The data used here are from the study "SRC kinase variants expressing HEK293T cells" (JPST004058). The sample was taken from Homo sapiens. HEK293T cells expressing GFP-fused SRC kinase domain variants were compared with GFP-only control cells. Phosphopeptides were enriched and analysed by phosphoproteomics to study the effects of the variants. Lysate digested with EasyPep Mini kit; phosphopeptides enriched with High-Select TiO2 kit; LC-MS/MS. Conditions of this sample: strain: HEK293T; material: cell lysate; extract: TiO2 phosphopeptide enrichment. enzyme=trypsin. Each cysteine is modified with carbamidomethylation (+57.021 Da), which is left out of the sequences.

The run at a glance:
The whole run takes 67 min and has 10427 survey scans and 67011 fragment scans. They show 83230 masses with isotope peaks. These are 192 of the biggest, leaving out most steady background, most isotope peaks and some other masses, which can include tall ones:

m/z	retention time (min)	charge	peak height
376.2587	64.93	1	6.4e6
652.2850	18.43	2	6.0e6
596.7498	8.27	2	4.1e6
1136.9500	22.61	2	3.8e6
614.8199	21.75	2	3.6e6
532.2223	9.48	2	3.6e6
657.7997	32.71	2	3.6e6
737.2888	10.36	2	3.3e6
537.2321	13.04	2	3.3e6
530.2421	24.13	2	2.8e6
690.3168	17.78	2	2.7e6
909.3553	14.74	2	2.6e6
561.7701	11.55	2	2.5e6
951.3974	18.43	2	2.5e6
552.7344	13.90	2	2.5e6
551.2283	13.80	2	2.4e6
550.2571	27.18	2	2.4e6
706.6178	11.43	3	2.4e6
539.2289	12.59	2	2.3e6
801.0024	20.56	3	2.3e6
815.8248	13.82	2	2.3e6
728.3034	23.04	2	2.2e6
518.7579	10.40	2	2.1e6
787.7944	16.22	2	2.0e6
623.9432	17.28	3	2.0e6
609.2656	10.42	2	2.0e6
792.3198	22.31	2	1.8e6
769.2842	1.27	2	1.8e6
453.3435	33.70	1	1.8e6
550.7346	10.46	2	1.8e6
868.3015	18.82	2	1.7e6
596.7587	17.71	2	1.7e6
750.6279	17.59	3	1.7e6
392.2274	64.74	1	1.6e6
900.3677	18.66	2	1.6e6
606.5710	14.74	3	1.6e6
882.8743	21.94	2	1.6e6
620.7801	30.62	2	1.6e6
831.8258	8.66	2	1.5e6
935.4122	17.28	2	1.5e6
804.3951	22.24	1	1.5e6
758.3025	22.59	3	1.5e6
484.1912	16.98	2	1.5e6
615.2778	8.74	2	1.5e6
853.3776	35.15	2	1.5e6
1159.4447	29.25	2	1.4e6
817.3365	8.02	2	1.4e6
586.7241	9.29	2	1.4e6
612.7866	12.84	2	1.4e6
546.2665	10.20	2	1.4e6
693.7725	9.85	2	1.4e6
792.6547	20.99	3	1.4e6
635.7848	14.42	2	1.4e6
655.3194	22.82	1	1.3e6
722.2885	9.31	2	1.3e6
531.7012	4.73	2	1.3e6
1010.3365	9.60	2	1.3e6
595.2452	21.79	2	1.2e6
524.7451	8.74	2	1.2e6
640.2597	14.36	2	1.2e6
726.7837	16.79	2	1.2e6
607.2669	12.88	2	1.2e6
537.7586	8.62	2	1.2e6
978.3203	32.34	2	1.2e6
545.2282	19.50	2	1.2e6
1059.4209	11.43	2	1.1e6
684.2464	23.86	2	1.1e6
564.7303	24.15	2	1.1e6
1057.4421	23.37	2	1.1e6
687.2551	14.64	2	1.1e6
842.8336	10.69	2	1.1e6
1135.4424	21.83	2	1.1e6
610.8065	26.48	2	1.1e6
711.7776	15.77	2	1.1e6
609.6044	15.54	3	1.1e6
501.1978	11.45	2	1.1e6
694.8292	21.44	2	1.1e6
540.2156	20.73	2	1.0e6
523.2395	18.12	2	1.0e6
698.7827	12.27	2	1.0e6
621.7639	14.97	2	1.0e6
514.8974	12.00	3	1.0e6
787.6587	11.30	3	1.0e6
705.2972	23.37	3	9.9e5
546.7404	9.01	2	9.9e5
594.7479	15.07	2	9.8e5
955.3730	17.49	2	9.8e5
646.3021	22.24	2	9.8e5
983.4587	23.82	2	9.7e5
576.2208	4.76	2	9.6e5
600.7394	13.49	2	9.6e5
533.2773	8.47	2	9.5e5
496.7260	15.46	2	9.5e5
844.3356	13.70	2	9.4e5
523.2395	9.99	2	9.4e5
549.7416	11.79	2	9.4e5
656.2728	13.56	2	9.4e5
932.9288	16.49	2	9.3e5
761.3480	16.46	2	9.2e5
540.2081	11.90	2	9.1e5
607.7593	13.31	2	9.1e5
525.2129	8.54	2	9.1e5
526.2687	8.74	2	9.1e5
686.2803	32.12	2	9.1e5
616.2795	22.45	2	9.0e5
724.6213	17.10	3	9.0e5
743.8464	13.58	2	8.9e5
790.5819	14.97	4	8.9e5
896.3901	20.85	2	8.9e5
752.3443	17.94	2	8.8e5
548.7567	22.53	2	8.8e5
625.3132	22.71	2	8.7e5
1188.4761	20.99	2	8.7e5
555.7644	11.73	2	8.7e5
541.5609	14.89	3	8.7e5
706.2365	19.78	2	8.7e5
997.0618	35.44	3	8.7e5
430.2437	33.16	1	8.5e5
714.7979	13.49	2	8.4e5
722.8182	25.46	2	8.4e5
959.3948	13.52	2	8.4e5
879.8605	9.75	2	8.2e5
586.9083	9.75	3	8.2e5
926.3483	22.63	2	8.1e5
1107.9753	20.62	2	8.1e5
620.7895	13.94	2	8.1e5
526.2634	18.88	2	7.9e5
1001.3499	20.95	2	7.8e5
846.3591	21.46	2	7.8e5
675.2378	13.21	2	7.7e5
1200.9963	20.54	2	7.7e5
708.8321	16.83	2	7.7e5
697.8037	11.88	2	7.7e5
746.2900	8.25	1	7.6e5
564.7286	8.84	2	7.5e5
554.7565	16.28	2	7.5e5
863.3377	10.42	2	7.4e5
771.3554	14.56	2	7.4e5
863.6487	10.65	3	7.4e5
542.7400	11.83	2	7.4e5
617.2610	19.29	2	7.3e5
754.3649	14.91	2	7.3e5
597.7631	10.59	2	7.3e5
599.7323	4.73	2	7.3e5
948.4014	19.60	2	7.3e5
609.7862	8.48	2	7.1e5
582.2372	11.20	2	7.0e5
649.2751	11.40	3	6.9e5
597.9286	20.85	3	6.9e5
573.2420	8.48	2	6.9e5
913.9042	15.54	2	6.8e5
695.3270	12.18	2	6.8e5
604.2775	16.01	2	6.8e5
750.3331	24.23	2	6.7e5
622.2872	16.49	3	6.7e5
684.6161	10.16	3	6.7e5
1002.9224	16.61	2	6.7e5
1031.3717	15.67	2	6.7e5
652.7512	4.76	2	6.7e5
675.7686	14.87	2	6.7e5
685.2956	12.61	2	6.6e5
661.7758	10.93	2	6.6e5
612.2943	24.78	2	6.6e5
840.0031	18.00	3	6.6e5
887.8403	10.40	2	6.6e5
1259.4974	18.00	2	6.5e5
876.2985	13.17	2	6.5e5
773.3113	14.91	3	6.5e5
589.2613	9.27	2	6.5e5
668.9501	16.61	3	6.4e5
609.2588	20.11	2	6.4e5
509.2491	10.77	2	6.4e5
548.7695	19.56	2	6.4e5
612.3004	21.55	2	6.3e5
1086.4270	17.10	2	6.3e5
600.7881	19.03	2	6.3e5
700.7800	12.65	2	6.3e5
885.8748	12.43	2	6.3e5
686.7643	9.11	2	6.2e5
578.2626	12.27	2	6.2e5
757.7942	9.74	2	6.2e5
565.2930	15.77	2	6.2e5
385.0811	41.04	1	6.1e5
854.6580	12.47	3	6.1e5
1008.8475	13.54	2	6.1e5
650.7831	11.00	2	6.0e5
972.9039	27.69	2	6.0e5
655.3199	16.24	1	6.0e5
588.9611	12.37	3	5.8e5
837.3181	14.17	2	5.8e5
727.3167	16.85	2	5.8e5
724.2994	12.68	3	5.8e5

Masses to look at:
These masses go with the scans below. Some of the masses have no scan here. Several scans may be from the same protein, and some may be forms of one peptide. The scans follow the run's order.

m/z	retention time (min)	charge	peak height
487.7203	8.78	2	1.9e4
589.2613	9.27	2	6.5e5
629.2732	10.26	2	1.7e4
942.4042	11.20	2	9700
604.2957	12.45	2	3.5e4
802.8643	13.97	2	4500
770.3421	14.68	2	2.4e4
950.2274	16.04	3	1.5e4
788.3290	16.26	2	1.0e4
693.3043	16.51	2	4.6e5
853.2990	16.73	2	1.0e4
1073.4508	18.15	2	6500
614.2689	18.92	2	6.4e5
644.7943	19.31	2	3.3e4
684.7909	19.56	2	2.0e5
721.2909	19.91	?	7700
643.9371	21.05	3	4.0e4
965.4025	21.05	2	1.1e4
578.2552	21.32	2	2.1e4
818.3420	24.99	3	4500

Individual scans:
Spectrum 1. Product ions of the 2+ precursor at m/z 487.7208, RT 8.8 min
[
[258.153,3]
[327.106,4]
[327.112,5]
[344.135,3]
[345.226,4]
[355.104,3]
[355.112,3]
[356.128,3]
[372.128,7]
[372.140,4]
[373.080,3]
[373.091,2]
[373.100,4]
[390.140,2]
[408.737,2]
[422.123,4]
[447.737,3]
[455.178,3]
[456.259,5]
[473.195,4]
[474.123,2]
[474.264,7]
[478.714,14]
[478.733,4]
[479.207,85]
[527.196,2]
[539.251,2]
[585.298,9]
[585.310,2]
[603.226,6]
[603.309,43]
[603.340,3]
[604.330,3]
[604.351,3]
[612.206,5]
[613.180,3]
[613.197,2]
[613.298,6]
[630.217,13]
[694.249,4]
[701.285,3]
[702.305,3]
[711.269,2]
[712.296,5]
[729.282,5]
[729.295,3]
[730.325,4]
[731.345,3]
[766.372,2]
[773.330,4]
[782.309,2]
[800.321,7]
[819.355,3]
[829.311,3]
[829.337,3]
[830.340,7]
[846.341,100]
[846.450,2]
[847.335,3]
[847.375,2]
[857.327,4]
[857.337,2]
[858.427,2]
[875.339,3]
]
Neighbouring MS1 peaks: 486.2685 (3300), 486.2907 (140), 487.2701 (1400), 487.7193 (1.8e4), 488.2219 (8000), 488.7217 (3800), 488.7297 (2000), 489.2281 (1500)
Possible identities:
1. KY[+79.9663]EEVAR, 99%
From: Isoform 2 of Tropomyosin alpha-3 chain (TPM3, P06753-2) (or a close relative)
Annotated peaks:
  846.34 y6+
  479.21 precursor-NH3++
  603.31 y5+
  478.71 precursor-H2O++
  630.22 b4+
  585.30 y5-H2O+
  372.13 b2+
  474.26 y4+
  800.32 b6+
  729.28 b5+
  612.21 b4-H2O+
  456.26 y4-H2O+
  345.23 y3+
  355.10 b2-NH3+
  373.08 int Y[+79.9663]E
  344.14 a2+
  829.31 y6-NH3+
  701.29 a5+
  782.31 b6-H2O+
  613.20 b4-NH3+
  711.27 b5-H2O+

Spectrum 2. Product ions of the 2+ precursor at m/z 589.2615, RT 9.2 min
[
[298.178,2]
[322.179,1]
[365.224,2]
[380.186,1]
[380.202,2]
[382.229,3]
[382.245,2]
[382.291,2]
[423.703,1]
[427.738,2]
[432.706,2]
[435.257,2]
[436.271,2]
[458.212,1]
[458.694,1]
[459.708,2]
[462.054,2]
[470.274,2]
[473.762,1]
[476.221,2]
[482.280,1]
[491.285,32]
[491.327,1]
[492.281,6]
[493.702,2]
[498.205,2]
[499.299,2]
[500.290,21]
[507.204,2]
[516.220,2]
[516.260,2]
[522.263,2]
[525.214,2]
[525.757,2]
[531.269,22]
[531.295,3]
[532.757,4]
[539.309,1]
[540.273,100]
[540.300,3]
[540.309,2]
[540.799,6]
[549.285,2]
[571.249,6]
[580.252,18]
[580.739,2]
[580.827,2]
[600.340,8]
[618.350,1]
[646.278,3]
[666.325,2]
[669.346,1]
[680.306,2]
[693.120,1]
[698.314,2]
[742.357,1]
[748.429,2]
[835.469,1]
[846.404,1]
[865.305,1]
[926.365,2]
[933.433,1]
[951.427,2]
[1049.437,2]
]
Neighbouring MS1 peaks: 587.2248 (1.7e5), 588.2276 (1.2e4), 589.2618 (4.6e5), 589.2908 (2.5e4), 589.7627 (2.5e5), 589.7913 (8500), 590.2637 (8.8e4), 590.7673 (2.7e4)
Possible identities:
1. RRS[+79.9663]PS[+79.9663]LSSK, 90%
2. RRS[+79.9663]PSLS[+79.9663]SK, 10%
From: Serine/arginine repetitive matrix protein 1 (SRRM1, Q8IYB3)
Annotated peaks for the leading candidate:
  540.27 precursor-H3PO4++
  580.25 precursor-H2O++
  600.34 y6-H3PO4+
  646.28 b5-H3PO4+
  382.23 b3-H3PO4+
  580.74 precursor-NH3++
  926.37 b7-H2O+
  507.20 b8-H2O++
  698.31 y6+
  680.31 y6-H2O+
  423.70 b7-H3PO4++
  933.43 b8-H3PO4+
  846.40 b7-H3PO4+
  380.19 b6-H3PO4++
  865.31 y7+

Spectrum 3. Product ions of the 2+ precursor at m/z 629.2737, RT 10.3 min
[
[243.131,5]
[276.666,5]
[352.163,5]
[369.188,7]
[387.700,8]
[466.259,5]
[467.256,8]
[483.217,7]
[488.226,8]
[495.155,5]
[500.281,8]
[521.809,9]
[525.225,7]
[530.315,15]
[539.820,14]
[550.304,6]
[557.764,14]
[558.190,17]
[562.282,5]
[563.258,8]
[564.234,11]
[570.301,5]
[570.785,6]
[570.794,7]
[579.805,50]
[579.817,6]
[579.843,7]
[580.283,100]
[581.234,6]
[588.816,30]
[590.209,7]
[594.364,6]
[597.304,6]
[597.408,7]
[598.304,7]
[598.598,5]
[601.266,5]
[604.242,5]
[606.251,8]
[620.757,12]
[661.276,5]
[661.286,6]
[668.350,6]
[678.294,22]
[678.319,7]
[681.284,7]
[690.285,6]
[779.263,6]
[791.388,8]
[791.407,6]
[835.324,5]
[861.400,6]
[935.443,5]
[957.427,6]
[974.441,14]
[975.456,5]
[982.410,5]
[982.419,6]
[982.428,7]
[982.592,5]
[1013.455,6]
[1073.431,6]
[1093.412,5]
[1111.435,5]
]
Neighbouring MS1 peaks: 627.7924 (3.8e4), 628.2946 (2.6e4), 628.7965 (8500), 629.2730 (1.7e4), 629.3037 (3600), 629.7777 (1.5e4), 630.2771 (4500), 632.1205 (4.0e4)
Possible identities:
1. GKNS[+79.9663]IDASEEK, 99%
From: Lymphoid-specific helicase (HELLS, Q9NRZ9)
Annotated peaks:
  580.28 precursor-H3PO4++
  678.29 y6+
  974.44 y9-H3PO4+
  620.76 precursor-NH3++
  563.26 y5+
  791.39 y7+
  369.19 b4-H3PO4+
  1013.46 b10-H3PO4+
  597.30 b6-H3PO4+
  1093.41 b10-H2O+
  835.32 b8-H2O+
  1111.44 b10+
  661.28 y6-NH3+

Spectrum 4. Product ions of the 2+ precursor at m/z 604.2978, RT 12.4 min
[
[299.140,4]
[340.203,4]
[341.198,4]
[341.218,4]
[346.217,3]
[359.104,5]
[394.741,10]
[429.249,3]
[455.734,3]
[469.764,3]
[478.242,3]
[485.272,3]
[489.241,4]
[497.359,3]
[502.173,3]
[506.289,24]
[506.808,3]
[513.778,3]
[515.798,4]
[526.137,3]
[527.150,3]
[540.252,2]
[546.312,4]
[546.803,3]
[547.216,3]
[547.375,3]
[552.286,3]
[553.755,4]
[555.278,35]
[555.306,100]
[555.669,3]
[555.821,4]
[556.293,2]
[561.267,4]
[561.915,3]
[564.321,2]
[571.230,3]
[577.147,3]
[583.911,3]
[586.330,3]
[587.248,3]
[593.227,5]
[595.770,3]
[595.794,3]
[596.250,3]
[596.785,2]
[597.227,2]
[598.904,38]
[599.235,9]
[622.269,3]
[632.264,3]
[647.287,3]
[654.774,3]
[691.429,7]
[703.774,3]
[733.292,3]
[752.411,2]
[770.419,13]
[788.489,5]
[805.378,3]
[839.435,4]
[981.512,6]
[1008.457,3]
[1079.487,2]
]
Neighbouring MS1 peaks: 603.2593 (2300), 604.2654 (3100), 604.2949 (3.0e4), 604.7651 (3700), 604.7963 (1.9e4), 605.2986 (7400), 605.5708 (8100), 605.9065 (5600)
Possible identities:
1. KAAS[+79.9663]PSPQSVR, 99%
From: Serine/arginine repetitive matrix protein 1 (SRRM1, Q8IYB3)
Annotated peaks:
  555.31 precursor-H3PO4++
  770.42 y7+
  981.51 y10-H3PO4+
  340.20 b4-H3PO4+
  839.44 y8-H3PO4+
  455.73 y9-H3PO4++
  595.77 precursor-NH3++
  1008.46 y9+
  622.27 b6+
  586.33 y5+
  540.25 y10++
  1079.49 y10+
  752.41 y7-H2O+

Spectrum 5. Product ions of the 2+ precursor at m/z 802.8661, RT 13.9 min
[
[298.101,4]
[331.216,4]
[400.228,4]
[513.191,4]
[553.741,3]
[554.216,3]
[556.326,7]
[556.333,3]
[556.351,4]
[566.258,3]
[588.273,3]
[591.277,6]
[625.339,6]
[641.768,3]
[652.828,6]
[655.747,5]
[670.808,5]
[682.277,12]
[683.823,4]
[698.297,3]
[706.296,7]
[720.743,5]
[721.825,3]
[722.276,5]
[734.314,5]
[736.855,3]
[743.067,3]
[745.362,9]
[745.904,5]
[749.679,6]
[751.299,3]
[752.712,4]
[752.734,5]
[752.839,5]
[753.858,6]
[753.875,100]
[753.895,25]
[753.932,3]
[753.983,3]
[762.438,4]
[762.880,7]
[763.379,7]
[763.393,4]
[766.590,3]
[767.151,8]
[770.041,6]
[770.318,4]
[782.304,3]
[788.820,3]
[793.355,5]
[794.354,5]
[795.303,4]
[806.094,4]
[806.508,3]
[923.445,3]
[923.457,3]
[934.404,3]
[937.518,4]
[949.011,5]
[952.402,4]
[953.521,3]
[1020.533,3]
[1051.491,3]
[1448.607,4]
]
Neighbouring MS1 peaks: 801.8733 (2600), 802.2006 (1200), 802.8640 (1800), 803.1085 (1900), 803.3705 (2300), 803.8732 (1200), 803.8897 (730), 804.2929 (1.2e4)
Possible identities: none found

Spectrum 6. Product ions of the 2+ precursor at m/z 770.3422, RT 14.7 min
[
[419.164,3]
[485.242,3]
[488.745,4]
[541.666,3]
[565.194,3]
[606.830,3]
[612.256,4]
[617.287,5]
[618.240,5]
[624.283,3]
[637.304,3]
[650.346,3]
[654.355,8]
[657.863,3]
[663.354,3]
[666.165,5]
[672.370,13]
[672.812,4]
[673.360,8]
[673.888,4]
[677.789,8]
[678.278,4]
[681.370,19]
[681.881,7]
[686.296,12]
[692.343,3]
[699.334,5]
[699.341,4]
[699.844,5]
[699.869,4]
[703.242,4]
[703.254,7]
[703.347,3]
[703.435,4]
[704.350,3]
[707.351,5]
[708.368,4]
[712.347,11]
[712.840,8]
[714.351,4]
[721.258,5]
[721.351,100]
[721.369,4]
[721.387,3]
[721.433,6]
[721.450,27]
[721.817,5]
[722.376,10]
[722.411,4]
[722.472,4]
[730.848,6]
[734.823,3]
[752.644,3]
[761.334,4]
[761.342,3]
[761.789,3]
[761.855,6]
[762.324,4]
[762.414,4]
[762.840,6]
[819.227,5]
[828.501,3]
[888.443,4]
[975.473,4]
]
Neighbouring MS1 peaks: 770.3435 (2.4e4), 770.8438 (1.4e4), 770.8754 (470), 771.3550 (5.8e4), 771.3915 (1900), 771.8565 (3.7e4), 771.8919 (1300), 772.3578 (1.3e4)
Possible identities:
1. APQT[+79.9663]SSS[+79.9663]PPPVRR, 40%
2. APQTS[+79.9663]SS[+79.9663]PPPVRR, 40%
3. APQTSS[+79.9663]S[+79.9663]PPPVRR, 10%
From: Serine/arginine repetitive matrix protein 1 (SRRM1, Q8IYB3)
Annotated peaks for the leading candidate:
  721.35 precursor-H3PO4++
  721.45 y6+
  686.30 y11++
  677.79 y11-NH3++
  721.26 b7-H3PO4+
  819.23 b7+
  888.44 y7+
  761.33 precursor-H2O++
  975.47 y8+
  734.82 y12++
  565.19 b5+
  637.30 y11-H3PO4++

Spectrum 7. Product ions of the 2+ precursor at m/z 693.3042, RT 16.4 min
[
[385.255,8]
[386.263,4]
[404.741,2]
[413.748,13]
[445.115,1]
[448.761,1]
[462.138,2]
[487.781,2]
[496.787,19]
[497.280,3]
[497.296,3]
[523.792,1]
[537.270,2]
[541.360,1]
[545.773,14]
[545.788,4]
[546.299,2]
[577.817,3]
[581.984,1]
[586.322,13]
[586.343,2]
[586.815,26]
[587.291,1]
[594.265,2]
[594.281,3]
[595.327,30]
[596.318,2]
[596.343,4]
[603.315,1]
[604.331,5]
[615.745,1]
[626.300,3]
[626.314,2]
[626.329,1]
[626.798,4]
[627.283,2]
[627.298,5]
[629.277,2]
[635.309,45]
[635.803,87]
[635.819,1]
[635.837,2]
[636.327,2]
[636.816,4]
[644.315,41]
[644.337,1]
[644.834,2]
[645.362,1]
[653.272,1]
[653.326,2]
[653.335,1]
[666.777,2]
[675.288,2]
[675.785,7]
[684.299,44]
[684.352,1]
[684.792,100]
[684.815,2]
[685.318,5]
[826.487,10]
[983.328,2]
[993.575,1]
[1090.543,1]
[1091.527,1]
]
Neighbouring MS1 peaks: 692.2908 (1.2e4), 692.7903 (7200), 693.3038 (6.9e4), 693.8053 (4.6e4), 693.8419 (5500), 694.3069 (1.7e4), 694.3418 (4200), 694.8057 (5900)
Possible identities:
1. QS[+79.9663]PS[+79.9663]PSTRPIR, 99%
From: Serine/arginine repetitive matrix protein 1 (SRRM1, Q8IYB3)
Annotated peaks:
  684.79 precursor-NH3++
  684.30 precursor-H2O++
  644.32 precursor-H3PO4++
  496.79 y9-H3PO4++
  545.77 y9++
  413.75 y7++
  826.49 y7+
  385.26 y3+
  404.74 y7-H2O++
  629.28 y10++
  983.33 b8-H2O+
  462.14 b4-H3PO4+
  1090.54 y9+
  541.36 y4+

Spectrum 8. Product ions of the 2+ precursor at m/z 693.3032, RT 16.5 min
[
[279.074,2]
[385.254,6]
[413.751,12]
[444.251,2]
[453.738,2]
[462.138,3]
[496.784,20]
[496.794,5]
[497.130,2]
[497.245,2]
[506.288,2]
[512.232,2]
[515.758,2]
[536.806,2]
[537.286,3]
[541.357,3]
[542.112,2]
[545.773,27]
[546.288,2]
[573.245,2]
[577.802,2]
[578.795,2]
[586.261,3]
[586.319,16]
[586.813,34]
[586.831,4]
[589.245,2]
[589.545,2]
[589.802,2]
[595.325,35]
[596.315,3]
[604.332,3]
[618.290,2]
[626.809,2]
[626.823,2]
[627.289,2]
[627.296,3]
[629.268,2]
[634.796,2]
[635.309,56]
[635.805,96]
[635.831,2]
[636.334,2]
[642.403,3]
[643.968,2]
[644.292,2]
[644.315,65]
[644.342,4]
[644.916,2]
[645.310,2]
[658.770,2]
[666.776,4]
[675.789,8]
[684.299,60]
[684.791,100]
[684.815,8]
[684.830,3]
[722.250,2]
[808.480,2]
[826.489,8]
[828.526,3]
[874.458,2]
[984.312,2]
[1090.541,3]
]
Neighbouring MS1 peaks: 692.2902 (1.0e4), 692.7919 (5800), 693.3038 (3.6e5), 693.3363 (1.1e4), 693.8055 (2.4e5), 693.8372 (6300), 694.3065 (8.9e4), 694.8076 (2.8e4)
The same precursor as scan 7 and at about the same time. Recurring here: scan 7's y3+, y4+, y7+, y7++, y9+, y9++ and y10++.
Possible identities:
1. QS[+79.9663]PS[+79.9663]PSTRPIR, 99%
From: Serine/arginine repetitive matrix protein 1 (SRRM1, Q8IYB3)
Annotated peaks:
  684.79 precursor-NH3++
  644.32 precursor-H3PO4++
  684.30 precursor-H2O++
  545.77 y9++
  496.78 y9-H3PO4++
  413.75 y7++
  826.49 y7+
  385.25 y3+
  541.36 y4+
  1090.54 y9+
  462.14 b4-H3PO4+
  642.40 y5+
  984.31 b8-NH3+
  808.48 y7-H2O+
  629.27 y10++
  542.11 b4-H2O+
  497.25 y8++

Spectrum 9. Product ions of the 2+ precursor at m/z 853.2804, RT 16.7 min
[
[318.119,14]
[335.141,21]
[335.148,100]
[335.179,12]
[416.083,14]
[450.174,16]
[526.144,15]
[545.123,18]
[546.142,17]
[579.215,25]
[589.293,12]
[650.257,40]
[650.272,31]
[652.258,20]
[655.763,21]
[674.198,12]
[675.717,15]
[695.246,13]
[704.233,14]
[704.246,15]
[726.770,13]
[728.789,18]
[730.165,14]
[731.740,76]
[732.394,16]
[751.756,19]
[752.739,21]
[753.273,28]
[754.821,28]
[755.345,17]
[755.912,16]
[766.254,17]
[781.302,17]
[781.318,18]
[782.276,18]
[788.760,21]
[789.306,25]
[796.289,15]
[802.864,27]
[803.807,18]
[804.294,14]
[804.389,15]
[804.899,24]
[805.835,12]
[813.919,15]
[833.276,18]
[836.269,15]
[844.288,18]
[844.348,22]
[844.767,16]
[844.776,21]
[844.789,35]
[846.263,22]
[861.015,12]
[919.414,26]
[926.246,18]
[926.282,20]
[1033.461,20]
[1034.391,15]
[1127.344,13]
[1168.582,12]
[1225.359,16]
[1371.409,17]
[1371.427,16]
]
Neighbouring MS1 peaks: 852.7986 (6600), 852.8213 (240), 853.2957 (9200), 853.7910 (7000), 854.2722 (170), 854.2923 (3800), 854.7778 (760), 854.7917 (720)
Possible identities:
1. [+42.0106]-SNGY[+79.9663]EDHMAEDCR, 90%
From: ELAV-like protein 1 (ELAVL1, Q15717)
Annotated peaks:
  335.15 y2+
  731.74 y11++
  650.26 y5+
  579.22 y4+
  788.76 y12++
  545.12 int GY[+79.9663]ED
  781.30 y6+
  450.17 y3+
  844.77 precursor-NH3++
  1371.43 b11+
  804.29 precursor-H3PO4++
  318.12 y2-NH3+
  1127.34 b9+

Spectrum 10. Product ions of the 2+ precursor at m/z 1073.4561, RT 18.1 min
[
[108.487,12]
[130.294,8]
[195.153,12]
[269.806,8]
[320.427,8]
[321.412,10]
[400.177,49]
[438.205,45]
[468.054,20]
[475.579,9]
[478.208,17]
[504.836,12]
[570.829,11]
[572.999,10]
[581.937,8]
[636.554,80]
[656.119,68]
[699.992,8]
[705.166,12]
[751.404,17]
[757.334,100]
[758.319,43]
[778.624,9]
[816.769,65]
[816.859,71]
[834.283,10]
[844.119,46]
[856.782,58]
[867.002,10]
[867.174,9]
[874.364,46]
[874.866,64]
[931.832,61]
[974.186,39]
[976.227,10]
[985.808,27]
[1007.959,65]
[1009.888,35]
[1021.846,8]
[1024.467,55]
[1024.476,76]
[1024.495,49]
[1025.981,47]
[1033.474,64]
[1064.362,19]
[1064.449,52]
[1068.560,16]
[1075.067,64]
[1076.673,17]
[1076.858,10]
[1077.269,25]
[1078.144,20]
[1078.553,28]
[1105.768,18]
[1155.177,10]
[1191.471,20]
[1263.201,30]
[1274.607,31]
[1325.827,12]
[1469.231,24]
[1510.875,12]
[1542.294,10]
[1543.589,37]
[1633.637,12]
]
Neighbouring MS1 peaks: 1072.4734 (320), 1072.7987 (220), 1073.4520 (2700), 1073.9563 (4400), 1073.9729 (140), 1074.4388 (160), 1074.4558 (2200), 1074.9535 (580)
Possible identities:
1. SNPTPMEPTS[+79.9663]PGEHQQNSK, 30%
2. S[+79.9663]NPTPMEPTSPGEHQQNSK, 25%
3. SNPTPMEPTSPGEHQQNS[+79.9663]K, 5%
From: Protein FAM193A (FAM193A, P78312), if the peptide is right
Annotated peaks for the leading candidate:
  757.33 b7+
  1024.48 y9+
  1024.47 precursor-H3PO4++
  1064.45 precursor-H2O++
  400.18 b4+
  1191.47 y10+

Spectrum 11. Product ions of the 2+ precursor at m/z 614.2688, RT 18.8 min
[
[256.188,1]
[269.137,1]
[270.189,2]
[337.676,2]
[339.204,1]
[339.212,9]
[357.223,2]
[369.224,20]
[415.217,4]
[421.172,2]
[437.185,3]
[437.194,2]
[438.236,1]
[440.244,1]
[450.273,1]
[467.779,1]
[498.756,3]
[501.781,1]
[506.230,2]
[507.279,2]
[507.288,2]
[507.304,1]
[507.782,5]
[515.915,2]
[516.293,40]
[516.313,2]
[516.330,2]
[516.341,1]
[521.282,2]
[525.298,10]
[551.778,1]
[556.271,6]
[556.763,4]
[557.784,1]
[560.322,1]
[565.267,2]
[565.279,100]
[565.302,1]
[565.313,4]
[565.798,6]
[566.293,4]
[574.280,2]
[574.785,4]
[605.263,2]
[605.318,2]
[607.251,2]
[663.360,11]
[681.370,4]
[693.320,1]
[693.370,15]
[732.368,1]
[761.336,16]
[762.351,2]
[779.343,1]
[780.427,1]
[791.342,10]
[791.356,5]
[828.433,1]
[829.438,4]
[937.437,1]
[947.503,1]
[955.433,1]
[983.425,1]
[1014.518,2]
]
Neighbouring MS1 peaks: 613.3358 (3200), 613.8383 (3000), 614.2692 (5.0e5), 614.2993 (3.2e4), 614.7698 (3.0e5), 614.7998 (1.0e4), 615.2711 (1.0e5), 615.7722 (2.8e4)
Possible identities:
1. RLS[+79.9663]PSAS[+79.9663]PPR, 95%
From: Serine/arginine repetitive matrix protein 1 (SRRM1, Q8IYB3)
Annotated peaks:
  565.28 precursor-H3PO4++
  369.22 y3+
  761.34 b7-H3PO4+
  693.37 y7-H3PO4+
  791.34 y7+
  339.21 b3-H3PO4+
  437.19 b3+
  270.19 b2+
  605.26 precursor-H2O++
  607.25 y5+
  955.43 b9-H3PO4+

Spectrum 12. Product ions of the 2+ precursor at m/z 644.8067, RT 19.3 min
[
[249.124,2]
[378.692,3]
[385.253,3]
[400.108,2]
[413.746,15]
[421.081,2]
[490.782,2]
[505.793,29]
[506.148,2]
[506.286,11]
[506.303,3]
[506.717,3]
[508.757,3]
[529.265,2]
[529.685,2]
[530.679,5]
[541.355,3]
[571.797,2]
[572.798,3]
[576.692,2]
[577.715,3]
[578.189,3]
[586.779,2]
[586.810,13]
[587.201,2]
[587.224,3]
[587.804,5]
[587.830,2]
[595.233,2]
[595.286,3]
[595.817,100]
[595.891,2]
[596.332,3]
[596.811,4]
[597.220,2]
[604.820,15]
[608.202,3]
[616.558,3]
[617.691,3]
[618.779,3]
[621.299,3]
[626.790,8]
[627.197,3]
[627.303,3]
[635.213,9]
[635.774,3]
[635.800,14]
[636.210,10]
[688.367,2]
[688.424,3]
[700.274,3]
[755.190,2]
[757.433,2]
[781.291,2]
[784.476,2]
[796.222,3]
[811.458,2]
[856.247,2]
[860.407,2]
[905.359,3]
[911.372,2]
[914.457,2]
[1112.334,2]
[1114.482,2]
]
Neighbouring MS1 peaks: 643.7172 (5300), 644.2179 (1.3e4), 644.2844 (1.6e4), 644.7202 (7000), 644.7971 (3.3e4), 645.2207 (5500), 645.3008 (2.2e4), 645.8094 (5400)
Against scan 8, this peptide measures about 96.99 Da lighter. Recurring here: that scan's y3+, y4+ and y7++.
Possible identities:
1. [-17.0265]-QS[+79.9663]PSPSTRPIR, 75%
2. [-17.0265]-QSPS[+79.9663]PSTRPIR, 20%
From: Serine/arginine repetitive matrix protein 1 (SRRM1, Q8IYB3)
Annotated peaks for the leading candidate:
  595.82 precursor-H3PO4++
  505.79 y9++
  413.75 y7++
  635.80 precursor-H2O++
  508.76 b10-H3PO4++
  541.36 y4+
  385.25 y3+
  1114.48 b10+

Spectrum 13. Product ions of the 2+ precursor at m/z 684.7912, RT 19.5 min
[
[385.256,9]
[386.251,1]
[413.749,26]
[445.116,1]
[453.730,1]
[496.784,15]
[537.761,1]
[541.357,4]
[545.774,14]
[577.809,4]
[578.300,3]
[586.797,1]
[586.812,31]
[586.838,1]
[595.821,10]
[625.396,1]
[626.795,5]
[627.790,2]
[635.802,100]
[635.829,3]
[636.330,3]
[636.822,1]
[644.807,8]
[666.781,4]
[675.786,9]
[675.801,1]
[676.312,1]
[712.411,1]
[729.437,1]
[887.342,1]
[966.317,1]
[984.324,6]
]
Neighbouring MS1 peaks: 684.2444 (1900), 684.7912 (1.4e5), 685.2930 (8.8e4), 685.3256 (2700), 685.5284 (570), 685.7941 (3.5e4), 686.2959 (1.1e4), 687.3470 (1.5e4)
Compared with scan 8, this peptide measures about 17.02 Da lighter. The peaks in common include scan 8's y3+, y4+, y7++ and y9++.
Possible identities:
1. [-17.0265]-QS[+79.9663]PS[+79.9663]PSTRPIR, 99%
From: Serine/arginine repetitive matrix protein 1 (SRRM1, Q8IYB3)
Annotated peaks:
  635.80 precursor-H3PO4++
  413.75 y7++
  496.78 y9-H3PO4++
  545.77 y9++
  675.79 precursor-H2O++
  385.26 y3+
  984.32 b8+
  541.36 y4+
  966.32 b8-H2O+
  712.41 y6-NH3+
  445.12 b4-H3PO4+
  729.44 y6+

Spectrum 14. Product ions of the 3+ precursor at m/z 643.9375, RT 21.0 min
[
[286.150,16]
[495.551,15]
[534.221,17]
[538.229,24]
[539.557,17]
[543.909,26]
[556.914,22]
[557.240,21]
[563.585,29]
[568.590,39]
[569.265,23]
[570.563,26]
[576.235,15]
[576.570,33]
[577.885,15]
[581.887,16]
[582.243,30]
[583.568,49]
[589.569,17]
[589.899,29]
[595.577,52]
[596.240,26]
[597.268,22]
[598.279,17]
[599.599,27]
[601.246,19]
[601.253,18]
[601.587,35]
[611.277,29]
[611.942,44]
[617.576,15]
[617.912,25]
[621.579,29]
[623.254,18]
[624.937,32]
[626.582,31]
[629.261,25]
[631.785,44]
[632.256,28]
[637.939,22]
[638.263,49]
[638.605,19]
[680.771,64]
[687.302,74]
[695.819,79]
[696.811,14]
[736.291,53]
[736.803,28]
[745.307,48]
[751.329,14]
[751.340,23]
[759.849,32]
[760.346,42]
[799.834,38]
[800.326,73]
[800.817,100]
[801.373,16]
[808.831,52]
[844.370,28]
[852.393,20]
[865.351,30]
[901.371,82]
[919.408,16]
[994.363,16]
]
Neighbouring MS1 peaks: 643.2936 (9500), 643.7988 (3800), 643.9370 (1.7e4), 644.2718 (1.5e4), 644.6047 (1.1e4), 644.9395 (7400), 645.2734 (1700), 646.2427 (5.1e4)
Possible identities:
1. GAGQQQS[+79.9663]QEMMEVDRR, 90%
From: Protein phosphatase 1 regulatory subunit 7 (PPP1R7, Q15435)
Annotated peaks:
  901.37 y14++
  695.82 y11-H3PO4++
  800.33 y12-NH3++
  680.77 y10++
  736.29 y11-NH3++
  808.83 y12++
  638.26 precursor-NH3+++
  631.79 y10-H3PO4++
  760.35 y12-H3PO4++ 13C
  759.85 y12-H3PO4++
  582.24 y13+++
  611.28 precursor-H3PO4+++
  597.27 y9++
  601.25 y14+++
  919.41 y7-NH3+
  994.36 b9+

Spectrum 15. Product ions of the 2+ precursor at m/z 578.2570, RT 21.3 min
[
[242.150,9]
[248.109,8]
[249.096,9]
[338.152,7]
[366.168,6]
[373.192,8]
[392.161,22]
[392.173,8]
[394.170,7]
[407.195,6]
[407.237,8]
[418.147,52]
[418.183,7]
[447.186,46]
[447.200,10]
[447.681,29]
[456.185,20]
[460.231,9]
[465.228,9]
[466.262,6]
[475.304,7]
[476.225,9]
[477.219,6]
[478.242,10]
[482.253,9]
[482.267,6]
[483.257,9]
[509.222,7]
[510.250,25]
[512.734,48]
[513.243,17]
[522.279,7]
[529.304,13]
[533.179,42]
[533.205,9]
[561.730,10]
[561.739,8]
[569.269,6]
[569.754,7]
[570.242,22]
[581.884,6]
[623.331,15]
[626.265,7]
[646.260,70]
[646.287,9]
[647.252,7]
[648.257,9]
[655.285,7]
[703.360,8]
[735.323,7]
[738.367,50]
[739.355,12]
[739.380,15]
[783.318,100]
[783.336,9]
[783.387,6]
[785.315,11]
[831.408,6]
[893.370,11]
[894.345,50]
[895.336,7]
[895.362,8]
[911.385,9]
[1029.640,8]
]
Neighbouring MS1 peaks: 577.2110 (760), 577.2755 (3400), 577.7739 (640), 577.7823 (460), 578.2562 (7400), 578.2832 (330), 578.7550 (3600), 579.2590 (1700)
Possible identities:
1. MLQHIDY[+79.9663]R, 99%
From: Small nuclear ribonucleoprotein-associated proteins B and B' (SNRPB, P14678) (or a close relative)
Annotated peaks:
  783.32 y5+
  646.26 y4+
  418.15 y2+
  894.35 y6-NH3+
  738.37 b6+
  512.73 y7++
  447.19 y6-H2O++
  533.18 y3+
  447.68 y6-NH3++
  510.25 b4+
  392.16 y5++
  456.19 y6++
  623.33 b5+
  893.37 y6-H2O+
  242.15 int LQ
  911.39 y6+
  482.25 a4+
  373.19 b3+

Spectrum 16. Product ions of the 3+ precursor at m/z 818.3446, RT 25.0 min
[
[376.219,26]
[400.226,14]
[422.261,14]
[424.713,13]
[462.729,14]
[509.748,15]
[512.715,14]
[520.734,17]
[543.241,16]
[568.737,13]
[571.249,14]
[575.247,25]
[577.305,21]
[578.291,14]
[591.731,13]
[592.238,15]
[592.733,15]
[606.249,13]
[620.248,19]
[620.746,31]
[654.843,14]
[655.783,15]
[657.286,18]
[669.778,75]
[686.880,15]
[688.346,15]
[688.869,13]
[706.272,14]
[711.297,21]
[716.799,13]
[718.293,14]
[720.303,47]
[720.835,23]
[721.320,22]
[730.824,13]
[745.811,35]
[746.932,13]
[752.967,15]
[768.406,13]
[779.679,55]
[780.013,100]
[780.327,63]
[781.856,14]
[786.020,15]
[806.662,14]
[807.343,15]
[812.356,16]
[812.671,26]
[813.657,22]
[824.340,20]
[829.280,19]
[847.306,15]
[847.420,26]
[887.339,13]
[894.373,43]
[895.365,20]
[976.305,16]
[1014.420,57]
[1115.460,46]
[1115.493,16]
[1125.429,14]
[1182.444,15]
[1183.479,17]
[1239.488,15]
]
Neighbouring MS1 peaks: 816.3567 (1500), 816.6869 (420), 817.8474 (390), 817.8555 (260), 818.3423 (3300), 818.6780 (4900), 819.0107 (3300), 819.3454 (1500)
Possible identities:
1. RQDS[+79.9663]DLVQCGVTS[+79.9663]PSSAEATGK, 55%
2. RQDS[+79.9663]DLVQCGVTSPS[+79.9663]SAEATGK, 20%
3. RQDS[+79.9663]DLVQCGVTSPSS[+79.9663]AEATGK, 10%
From: Chromobox protein homolog 8 (CBX8, Q9HC52)
Annotated peaks for the leading candidate:
  669.78 b11++
  780.33 y15++
  1014.42 y10+
  720.30 b12++
  1115.46 y11+
  894.37 b7+
  847.42 y9+
  812.67 precursor-NH3+++
  376.22 y4+
  711.30 b12-H2O++
  620.25 b10++
  543.24 int PSSAEA
  1239.49 b10+
  592.24 b9++ 13C
  1182.44 b9+
  571.25 b10-H3PO4++
  462.73 b8-H3PO4++
  1125.43 b20++
  591.73 b9++
  887.34 b15-NH3++

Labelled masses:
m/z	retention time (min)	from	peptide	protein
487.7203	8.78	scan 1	KY[+79.9663]EEVAR	TPM3 (or a close relative)
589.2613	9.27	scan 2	RRS[+79.9663]PS[+79.9663]LSSK (site uncertain)	SRRM1
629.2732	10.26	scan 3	GKNS[+79.9663]IDASEEK	HELLS
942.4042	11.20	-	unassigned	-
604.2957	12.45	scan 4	KAAS[+79.9663]PSPQSVR	SRRM1
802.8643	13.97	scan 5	unassigned	-
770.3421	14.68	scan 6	APQT[+79.9663]SSS[+79.9663]PPPVRR (site uncertain)	SRRM1
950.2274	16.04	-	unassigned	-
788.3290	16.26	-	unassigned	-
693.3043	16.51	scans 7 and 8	QS[+79.9663]PS[+79.9663]PSTRPIR	SRRM1
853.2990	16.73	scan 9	[+42.0106]-SNGY[+79.9663]EDHMAEDCR	ELAVL1
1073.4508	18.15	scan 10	SNPTPMEPTS[+79.9663]PGEHQQNSK (only a guess)	FAM193A, if the peptide is right
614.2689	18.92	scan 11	RLS[+79.9663]PSAS[+79.9663]PPR	SRRM1
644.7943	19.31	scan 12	[-17.0265]-QS[+79.9663]PSPSTRPIR (site uncertain)	SRRM1
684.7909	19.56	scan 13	[-17.0265]-QS[+79.9663]PS[+79.9663]PSTRPIR	SRRM1
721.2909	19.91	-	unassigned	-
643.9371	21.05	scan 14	GAGQQQS[+79.9663]QEMMEVDRR	PPP1R7
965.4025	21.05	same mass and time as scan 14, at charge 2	GAGQQQS[+79.9663]QEMMEVDRR	PPP1R7
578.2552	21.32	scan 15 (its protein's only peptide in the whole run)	MLQHIDY[+79.9663]R	SNRPB (or a close relative) (rests on one peptide)
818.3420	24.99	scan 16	RQDS[+79.9663]DLVQCGVTS[+79.9663]PSSAEATGK (site uncertain)	CBX8

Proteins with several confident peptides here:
- Scans 2, 4, 6, 7, 8, 11, 12 and 13: 5 peptides of Serine/arginine repetitive matrix protein 1 (SRRM1, Q8IYB3). These scans cover residues 387-396, 651-659, 690-702, 712-722 and 735-745 of its 904 residues.